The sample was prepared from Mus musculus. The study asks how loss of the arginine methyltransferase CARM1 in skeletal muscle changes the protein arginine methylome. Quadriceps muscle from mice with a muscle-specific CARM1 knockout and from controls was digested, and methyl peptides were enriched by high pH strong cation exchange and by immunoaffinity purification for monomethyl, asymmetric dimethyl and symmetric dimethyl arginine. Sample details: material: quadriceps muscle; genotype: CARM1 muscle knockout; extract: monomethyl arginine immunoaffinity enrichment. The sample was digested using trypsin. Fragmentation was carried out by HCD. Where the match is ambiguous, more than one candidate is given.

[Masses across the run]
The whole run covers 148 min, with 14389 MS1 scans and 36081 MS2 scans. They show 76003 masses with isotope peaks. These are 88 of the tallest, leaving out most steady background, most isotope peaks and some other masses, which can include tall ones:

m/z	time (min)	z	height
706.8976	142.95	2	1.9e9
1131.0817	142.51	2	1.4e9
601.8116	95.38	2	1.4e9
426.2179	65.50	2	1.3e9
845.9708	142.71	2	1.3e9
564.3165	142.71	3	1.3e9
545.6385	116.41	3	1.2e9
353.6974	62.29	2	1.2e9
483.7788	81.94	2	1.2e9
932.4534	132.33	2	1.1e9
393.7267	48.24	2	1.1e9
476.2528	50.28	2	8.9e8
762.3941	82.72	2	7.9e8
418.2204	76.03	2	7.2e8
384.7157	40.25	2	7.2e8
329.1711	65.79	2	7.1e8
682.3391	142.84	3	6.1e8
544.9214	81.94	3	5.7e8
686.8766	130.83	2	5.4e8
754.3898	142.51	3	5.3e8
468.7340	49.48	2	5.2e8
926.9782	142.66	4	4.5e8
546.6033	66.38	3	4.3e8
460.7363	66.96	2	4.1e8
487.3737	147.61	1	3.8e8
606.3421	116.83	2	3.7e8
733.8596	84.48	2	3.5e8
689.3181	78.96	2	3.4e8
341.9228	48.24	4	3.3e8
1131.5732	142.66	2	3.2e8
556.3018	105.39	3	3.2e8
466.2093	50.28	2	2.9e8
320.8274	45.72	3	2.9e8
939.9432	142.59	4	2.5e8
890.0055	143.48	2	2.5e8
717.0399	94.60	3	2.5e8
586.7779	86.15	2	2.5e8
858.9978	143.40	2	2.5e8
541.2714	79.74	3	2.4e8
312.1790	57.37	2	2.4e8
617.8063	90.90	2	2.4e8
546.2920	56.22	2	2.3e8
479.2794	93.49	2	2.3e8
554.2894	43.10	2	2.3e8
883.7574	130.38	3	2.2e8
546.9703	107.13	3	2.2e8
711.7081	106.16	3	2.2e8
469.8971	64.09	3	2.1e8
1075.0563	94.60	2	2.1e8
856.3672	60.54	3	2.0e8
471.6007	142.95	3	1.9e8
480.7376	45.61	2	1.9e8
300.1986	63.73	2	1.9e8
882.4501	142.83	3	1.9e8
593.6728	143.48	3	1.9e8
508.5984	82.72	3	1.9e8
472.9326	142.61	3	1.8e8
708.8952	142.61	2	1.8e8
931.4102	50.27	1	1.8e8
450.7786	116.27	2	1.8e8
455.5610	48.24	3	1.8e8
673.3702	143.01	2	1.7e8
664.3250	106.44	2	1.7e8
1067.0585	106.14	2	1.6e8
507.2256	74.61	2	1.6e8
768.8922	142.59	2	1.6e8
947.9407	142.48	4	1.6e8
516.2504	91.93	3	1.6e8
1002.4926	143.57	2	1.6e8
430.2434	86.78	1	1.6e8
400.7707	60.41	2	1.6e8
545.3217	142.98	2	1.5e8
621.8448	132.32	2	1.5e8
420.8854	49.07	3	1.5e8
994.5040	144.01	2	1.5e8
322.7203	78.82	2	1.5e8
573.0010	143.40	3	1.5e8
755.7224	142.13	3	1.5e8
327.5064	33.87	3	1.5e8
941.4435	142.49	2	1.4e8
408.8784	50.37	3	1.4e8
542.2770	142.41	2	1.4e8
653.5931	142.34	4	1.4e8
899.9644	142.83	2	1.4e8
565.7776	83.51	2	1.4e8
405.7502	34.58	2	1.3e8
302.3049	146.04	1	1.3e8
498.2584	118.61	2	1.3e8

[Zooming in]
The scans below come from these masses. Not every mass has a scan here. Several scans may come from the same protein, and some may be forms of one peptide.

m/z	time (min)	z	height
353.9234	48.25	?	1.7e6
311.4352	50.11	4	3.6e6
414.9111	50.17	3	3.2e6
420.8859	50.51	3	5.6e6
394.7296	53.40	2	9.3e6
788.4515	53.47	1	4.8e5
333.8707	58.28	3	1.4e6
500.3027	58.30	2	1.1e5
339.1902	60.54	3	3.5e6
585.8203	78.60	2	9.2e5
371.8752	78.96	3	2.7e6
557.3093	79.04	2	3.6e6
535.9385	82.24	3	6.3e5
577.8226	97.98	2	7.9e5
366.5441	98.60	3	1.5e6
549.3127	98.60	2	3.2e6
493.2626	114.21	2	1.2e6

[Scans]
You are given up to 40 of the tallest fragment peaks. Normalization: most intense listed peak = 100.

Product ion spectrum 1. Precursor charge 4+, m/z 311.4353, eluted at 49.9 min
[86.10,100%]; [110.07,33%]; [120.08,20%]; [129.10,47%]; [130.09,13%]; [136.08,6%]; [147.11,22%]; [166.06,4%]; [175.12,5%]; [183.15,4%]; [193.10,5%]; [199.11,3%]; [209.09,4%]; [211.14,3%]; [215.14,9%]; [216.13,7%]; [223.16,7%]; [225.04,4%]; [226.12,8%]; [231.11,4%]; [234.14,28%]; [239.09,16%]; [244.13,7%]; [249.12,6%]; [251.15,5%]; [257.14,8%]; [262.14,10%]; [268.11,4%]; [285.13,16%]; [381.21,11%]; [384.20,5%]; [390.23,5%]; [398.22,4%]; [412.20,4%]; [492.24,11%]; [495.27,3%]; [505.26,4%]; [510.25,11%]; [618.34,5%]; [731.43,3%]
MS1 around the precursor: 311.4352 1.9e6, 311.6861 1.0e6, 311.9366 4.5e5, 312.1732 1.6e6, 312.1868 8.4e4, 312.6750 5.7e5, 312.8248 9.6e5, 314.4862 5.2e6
Likeliest peptide: KVFHILDKDK
Match confidence: secure, 99%
Also possible: none close
From: Parvalbumin alpha (Pvalb, P32848)
Assignments: immonium L/I at 86.10, immonium H at 110.07, immonium F at 120.08, y(1)-H2O at 129.10, y(1)-NH3 at 130.09, y(1) at 147.11, b(2)-NH3 at 211.14, internal-HI-CO at 223.16, y(2)-H2O at 244.13, internal-HI at 251.15, internal-FH-CO at 257.14, y(2) at 262.14, internal-FH at 285.13, internal-VFH at 384.20, y(3) at 390.23, internal-FHI at 398.22, b(4)-NH3 at 495.27, y(4) at 505.26, y(5) at 618.34, y(6) at 731.43

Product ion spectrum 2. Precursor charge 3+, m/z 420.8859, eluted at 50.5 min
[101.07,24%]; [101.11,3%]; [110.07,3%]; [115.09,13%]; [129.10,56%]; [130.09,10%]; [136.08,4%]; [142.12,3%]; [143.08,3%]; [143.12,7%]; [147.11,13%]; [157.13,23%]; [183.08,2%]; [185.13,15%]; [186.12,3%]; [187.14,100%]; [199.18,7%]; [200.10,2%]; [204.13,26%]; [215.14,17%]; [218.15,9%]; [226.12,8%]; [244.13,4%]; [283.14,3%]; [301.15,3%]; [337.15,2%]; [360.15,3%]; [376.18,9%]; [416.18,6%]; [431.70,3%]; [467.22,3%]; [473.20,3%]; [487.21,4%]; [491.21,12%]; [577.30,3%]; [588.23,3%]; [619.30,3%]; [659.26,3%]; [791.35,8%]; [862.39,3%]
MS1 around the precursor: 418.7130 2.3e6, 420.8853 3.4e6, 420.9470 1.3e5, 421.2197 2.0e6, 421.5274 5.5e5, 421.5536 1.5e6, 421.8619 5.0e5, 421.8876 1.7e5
Likeliest peptide: TLLAAGDKDGDGK
Match confidence: secure, 99%
Also possible: none close
From: Parvalbumin alpha (Pvalb, P32848)
Assignments: immonium K at 101.11, internal-AA-CO at 115.09, y(1)-H2O at 129.10, y(1)-NH3 at 130.09, internal-AA at 143.08, y(1) at 147.11, internal-LA-CO at 157.13, internal-LA at 185.13, y(2)-H2O at 186.12, a(2) at 187.14, internal-AAG at 200.10, y(2) at 204.13, b(2) at 215.14, internal-DK at 244.13, y(3)-H2O at 301.15, y(4) at 376.18, internal-GDKD at 416.18, y(9)++ at 431.70, y(10)++ at 467.22, y(5)-H2O at 473.20, y(5) at 491.21, y(6) at 619.30, y(8) at 791.35, y(9) at 862.39

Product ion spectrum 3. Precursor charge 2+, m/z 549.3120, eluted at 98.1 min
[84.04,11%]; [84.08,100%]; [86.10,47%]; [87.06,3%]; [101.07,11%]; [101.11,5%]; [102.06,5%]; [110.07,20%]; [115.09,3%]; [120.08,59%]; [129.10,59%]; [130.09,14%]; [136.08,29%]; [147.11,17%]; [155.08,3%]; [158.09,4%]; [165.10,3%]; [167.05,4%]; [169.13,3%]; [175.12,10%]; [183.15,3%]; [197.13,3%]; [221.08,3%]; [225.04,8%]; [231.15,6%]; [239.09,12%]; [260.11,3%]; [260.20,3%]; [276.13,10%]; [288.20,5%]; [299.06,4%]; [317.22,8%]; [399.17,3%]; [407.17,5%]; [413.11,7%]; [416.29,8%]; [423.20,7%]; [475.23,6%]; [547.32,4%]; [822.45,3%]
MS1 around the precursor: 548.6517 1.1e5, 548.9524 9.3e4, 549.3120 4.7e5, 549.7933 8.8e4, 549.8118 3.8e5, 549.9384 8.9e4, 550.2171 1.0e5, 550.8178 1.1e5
Likeliest peptide: KFFQMVGLK
Match confidence: secure, 99%
Also possible: none close
From: Parvalbumin alpha (Pvalb, P32848)
Assignments: immonium Q-NH3 at 84.04, immonium K-NH3 at 84.08, immonium L/I at 86.10, immonium Q at 101.07, a(1) at 101.11, immonium F at 120.08, y(1)-H2O at 129.10, y(1)-NH3 at 130.09, y(1) at 147.11, y(2) at 260.20, y(3) at 317.22, internal-FQM at 407.17, y(4) at 416.29, internal-FFQ at 423.20, y(5) at 547.32, y(7) at 822.45

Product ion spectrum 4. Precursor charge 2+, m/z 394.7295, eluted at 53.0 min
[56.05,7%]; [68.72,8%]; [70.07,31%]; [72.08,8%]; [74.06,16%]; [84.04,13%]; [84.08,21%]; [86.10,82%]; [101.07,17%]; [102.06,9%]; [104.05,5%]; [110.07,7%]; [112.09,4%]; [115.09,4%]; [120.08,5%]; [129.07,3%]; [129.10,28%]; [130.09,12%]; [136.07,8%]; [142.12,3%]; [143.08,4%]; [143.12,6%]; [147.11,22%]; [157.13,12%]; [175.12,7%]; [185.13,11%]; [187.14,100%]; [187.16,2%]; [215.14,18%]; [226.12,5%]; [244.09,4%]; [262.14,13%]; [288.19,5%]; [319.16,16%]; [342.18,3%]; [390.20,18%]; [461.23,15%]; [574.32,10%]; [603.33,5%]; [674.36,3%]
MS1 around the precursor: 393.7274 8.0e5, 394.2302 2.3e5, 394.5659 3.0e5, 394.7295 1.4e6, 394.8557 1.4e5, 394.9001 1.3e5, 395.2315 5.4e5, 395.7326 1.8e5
Against scan 2, the neutral mass is about 472.19 Da lighter. The peaks in common include scan 2's b(2) and y(1). Shifted by that mass: that scan's y(8) to 319.16 (y(3) here), y(9) to 390.20 (y(4) here).
Likeliest peptide: TLLAAGDK
Match confidence: secure, 99%
Also possible: none close
From: Parvalbumin alpha (Pvalb, P32848)
Assignments: a(1) at 74.06, immonium K-NH3 at 84.08, immonium L/I at 86.10, internal-AG-CO at 101.07, internal-AA-CO at 115.09, internal-AG at 129.07, y(1)-H2O at 129.10, y(1)-NH3 at 130.09, internal-AA at 143.08, y(1) at 147.11, internal-LA-CO at 157.13, internal-LA at 185.13, a(2) at 187.14, b(2) at 215.14, internal-AGD at 244.09, y(2) at 262.14, y(3) at 319.16, y(4) at 390.20, y(5) at 461.23, y(6) at 574.32

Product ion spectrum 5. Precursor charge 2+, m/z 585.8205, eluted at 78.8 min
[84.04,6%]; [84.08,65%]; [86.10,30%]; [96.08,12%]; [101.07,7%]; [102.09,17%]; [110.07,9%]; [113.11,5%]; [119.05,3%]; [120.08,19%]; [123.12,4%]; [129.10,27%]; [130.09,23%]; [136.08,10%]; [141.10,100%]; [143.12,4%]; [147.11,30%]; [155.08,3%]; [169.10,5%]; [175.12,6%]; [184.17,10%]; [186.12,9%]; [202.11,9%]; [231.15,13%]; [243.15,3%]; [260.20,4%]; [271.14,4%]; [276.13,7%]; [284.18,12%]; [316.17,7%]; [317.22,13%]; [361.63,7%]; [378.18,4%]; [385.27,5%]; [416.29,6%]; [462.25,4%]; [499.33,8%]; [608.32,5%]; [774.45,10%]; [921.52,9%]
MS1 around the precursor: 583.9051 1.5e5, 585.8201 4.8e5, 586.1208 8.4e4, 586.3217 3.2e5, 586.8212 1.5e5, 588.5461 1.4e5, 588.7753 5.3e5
Compared with scan 3, this peptide measures about 73.02 Da heavier. The peaks in common include that scan's y(1), y(2), y(3) and y(4).
Likeliest peptide: (+57.02)-KFFQM(+15.99)VGLK
Match confidence: favoured, 70%
Also possible: K(+57.02)FFQM(+15.99)VGLK - outside chance, 20%
From: Parvalbumin alpha (Pvalb, P32848)
Assignments for the first candidate: immonium Q-NH3 at 84.04, immonium K-NH3 at 84.08, immonium L/I at 86.10, immonium Q at 101.07, immonium F at 120.08, y(1)-H2O at 129.10, y(1)-NH3 at 130.09, y(1) at 147.11, b(1) at 186.12, y(2) at 260.20, b(2)-NH3 at 316.17, y(3) at 317.22, b(5)++ at 378.18, y(4) at 416.29, b(3)-H2O at 462.25, y(5)-CH4SO at 499.33, b(4) at 608.32, y(7)-CH4SO at 774.45, y(8)-CH4SO at 921.52

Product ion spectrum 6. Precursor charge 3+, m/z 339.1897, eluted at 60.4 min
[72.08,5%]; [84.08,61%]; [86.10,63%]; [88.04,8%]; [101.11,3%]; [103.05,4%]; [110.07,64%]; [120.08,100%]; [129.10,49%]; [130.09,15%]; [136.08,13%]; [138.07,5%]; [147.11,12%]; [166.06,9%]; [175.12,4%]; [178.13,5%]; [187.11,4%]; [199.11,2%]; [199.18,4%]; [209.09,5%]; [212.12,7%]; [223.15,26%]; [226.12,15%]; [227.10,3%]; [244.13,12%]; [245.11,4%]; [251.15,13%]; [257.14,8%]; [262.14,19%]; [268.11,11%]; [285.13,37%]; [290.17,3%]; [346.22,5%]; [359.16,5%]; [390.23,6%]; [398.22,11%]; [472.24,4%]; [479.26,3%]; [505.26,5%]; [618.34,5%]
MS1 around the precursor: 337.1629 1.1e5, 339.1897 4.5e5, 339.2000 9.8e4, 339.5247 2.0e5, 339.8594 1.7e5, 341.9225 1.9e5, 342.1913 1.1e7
Against scan 1, the neutral mass is about 227.16 Da lighter. Recurring here: that scan's y(1), y(2), y(3), y(4) and y(5).
Likeliest peptide: FHILDKDK
Match confidence: secure, 99%
Also possible: none close
From: Parvalbumin alpha (Pvalb, P32848)
Assignments: immonium K-NH3 at 84.08, immonium L/I at 86.10, immonium D at 88.04, immonium K at 101.11, immonium H at 110.07, immonium F at 120.08, y(1)-H2O at 129.10, y(1)-NH3 at 130.09, y(1) at 147.11, y(3)-NH3++ at 187.11, internal-HI-CO at 223.15, y(2)-H2O at 244.13, y(2)-NH3 at 245.11, internal-HI at 251.15, a(2) at 257.14, y(2) at 262.14, b(2) at 285.13, y(7)+++ at 290.17, internal-DKD at 359.16, y(3) at 390.23, b(3) at 398.22, internal-LDKD at 472.24, internal-HILD at 479.26, y(4) at 505.26, y(5) at 618.34

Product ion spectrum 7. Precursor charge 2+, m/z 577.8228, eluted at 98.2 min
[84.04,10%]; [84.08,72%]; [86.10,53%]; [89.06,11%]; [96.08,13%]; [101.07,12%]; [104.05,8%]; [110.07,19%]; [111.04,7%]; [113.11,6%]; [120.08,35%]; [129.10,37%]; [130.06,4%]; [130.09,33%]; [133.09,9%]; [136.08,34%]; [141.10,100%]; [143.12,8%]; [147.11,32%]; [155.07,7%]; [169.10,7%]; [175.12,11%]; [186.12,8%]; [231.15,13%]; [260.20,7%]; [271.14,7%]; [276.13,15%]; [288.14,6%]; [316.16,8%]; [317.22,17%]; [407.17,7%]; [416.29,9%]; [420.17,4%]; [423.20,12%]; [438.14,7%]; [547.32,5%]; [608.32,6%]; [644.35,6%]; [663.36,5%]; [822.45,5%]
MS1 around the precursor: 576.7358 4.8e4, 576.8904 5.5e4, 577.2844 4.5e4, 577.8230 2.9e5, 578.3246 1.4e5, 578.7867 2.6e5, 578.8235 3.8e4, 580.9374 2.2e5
Against scan 3, this peptide measures about 57.02 Da heavier. Recurring here: that scan's y(1), y(2), y(3), y(4), y(5) and y(7).
Likeliest peptide: (+57.02)-KFFQMVGLK
Match confidence: favoured, 70%
Also possible: K(+57.02)FFQMVGLK - outside chance, 20%
From: Parvalbumin alpha (Pvalb, P32848)
Assignments for the first candidate: immonium Q-NH3 at 84.04, immonium K-NH3 at 84.08, immonium L/I at 86.10, immonium Q at 101.07, immonium M at 104.05, immonium F at 120.08, y(1)-H2O at 129.10, y(1)-NH3 at 130.09, y(1) at 147.11, b(1) at 186.12, y(2) at 260.20, internal-MVG at 288.14, b(2)-NH3 at 316.16, y(3) at 317.22, internal-FQM at 407.17, y(4) at 416.29, internal-FFQ at 423.20, y(5) at 547.32, b(4) at 608.32, y(7) at 822.45

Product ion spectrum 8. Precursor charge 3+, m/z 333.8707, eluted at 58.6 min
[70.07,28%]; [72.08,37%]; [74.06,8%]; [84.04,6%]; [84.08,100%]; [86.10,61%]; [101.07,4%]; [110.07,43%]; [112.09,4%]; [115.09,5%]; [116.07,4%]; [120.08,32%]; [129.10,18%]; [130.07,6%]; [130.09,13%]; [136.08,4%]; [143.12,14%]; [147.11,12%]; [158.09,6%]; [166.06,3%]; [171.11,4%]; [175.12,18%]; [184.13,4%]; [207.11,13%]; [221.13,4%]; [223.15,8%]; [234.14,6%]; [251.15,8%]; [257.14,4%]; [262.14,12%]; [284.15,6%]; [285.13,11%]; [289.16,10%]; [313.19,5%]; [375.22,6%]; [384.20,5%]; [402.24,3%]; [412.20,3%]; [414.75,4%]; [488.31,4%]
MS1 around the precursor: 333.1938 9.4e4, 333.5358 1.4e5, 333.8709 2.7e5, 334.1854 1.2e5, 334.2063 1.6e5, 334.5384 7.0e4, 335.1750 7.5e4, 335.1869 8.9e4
Relative to scan 1, the neutral mass is about 243.12 Da lighter. The peaks in common include that scan's y(1) and y(2). Shifted by that mass: that scan's y(5) to 375.22 (y(3) here), y(6) to 488.31 (y(4) here).
Likeliest peptide: KVFHILDK
Match confidence: secure, 99%
Also possible: none close
From: Parvalbumin alpha (Pvalb, P32848)
Assignments: immonium V at 72.08, y(1)++ at 74.06, immonium K-NH3 at 84.08, immonium L/I at 86.10, immonium H at 110.07, immonium F at 120.08, y(1)-H2O at 129.10, y(1)-NH3 at 130.09, y(1) at 147.11, internal-HI-CO at 223.15, internal-HI at 251.15, internal-FH-CO at 257.14, y(2) at 262.14, internal-FH at 285.13, y(5)++ at 313.19, y(3) at 375.22, internal-VFH at 384.20, y(4) at 488.31

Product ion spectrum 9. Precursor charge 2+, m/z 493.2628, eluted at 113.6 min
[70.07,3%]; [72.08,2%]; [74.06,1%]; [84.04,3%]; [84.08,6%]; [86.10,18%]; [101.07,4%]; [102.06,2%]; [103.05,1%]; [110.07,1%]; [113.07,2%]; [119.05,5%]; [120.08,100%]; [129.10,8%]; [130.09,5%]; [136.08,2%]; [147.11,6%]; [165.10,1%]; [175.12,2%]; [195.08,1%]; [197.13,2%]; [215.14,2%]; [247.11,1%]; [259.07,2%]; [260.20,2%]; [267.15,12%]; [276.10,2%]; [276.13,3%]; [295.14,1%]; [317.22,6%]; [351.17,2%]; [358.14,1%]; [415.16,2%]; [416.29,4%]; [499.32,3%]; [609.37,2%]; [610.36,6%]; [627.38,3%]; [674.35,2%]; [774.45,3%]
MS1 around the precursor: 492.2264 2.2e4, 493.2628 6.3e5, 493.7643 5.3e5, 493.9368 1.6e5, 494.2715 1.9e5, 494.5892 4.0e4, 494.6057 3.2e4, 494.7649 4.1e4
Compared with scan 3, the neutral mass is about 112.10 Da lighter. Shared peaks include scan 3's y(1), y(2), y(3) and y(4).
Likeliest peptide: FFQM(+15.99)VGLK
Match confidence: secure, 99%
Also possible: none close
From: Parvalbumin alpha (Pvalb, P32848)
Assignments: immonium V at 72.08, immonium Q-NH3 at 84.04, immonium K-NH3 at 84.08, immonium L/I at 86.10, immonium Q at 101.07, immonium F at 120.08, y(1)-H2O at 129.10, y(1)-NH3 at 130.09, y(1) at 147.11, internal-M(+15.99)V at 247.11, y(2) at 260.20, a(2) at 267.15, internal-QM(+15.99) at 276.10, internal-FQ at 276.13, b(2) at 295.14, y(3) at 317.22, y(4) at 416.29, y(5)-CH4SO at 499.32, y(6)-CH4SO at 627.38, y(6)-NH3 at 674.35, y(7)-CH4SO at 774.45

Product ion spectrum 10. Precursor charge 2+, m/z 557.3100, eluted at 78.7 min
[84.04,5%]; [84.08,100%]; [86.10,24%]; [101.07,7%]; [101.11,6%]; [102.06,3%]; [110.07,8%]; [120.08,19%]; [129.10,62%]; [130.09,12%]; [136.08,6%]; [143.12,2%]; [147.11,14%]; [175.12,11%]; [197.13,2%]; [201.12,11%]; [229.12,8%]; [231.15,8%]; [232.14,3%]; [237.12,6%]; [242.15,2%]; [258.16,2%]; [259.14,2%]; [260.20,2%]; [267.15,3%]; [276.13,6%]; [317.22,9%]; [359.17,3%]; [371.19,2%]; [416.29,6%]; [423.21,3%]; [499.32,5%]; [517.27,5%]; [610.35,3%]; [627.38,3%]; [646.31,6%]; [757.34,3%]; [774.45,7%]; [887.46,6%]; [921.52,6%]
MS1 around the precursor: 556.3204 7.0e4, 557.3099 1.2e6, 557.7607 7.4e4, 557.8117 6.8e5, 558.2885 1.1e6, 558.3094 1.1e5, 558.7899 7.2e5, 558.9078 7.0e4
Against scan 3, this peptide measures about 16.00 Da heavier. Recurring here: scan 3's y(1), y(2), y(3) and y(4).
Likeliest peptide: KFFQM(+15.99)VGLK
Match confidence: secure, 99%
Also possible: none close
From: Parvalbumin alpha (Pvalb, P32848)
Assignments: immonium Q-NH3 at 84.04, immonium K-NH3 at 84.08, immonium L/I at 86.10, immonium Q at 101.07, a(1) at 101.11, immonium F at 120.08, y(1)-H2O at 129.10, y(1)-NH3 at 130.09, y(1) at 147.11, b(2)-H2O at 258.16, b(2)-NH3 at 259.14, y(2) at 260.20, b(4)-H2O++ at 267.15, y(3) at 317.22, y(4) at 416.29, y(5)-CH4SO at 499.32, y(6)-CH4SO at 627.38, y(7)-CH4SO at 774.45, y(8)-CH4SO at 921.52

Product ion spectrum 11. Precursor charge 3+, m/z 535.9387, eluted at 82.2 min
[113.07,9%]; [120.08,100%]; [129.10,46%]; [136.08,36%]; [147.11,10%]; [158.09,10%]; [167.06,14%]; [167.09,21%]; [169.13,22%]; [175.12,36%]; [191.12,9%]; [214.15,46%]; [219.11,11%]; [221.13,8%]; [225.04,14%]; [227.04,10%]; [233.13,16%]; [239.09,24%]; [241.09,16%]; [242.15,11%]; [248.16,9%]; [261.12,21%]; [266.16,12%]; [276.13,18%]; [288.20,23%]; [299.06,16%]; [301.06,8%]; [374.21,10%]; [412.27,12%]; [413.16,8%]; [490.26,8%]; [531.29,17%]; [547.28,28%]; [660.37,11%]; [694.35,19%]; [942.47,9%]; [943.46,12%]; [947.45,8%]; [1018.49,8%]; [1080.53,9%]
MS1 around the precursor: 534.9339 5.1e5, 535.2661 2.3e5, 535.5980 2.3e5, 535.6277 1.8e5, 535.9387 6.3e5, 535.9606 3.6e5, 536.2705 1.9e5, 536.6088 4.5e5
Likeliest peptide: (+57.02)-AIGAFAAADSFDHKK
Match confidence: outside chance, 30%
Also possible: none close
From: Parvalbumin alpha (Pvalb, P32848), if the peptide is right
Assignments: immonium F at 120.08, y(1)-H2O at 129.10, y(1) at 147.11, a(2) at 214.15, b(2) at 242.15, internal-GAF at 276.13, y(3) at 412.27, y(8) at 947.45, y(9) at 1018.49

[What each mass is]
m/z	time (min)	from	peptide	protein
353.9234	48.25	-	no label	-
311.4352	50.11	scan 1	KVFHILDKDK	Pvalb
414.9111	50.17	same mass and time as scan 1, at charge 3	KVFHILDKDK	Pvalb
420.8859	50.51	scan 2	TLLAAGDKDGDGK	Pvalb
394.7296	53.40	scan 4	TLLAAGDK	Pvalb
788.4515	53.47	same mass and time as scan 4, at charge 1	TLLAAGDK	Pvalb
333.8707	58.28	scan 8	KVFHILDK	Pvalb
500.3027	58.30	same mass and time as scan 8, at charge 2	KVFHILDK	Pvalb
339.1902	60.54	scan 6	FHILDKDK	Pvalb
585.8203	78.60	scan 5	(+57.02)-KFFQM(+15.99)VGLK (site uncertain)	Pvalb
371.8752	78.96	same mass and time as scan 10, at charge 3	KFFQM(+15.99)VGLK	Pvalb
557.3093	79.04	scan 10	KFFQM(+15.99)VGLK	Pvalb
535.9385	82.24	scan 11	(+57.02)-AIGAFAAADSFDHKK (only a guess)	Pvalb, if the peptide is right
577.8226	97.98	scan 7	(+57.02)-KFFQMVGLK (site uncertain)	Pvalb
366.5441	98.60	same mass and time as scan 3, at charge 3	KFFQMVGLK	Pvalb
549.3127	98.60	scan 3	KFFQMVGLK	Pvalb
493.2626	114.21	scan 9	FFQM(+15.99)VGLK	Pvalb

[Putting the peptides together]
- Scans 1, 2, 3, 4, 5, 6, 7, 8, 9 and 10: 7 peptides of Parvalbumin alpha (Pvalb, P32848). These scans cover residues 29-37, 46-55 and 85-97 of its 110 residues. Scan 11 may belong here too.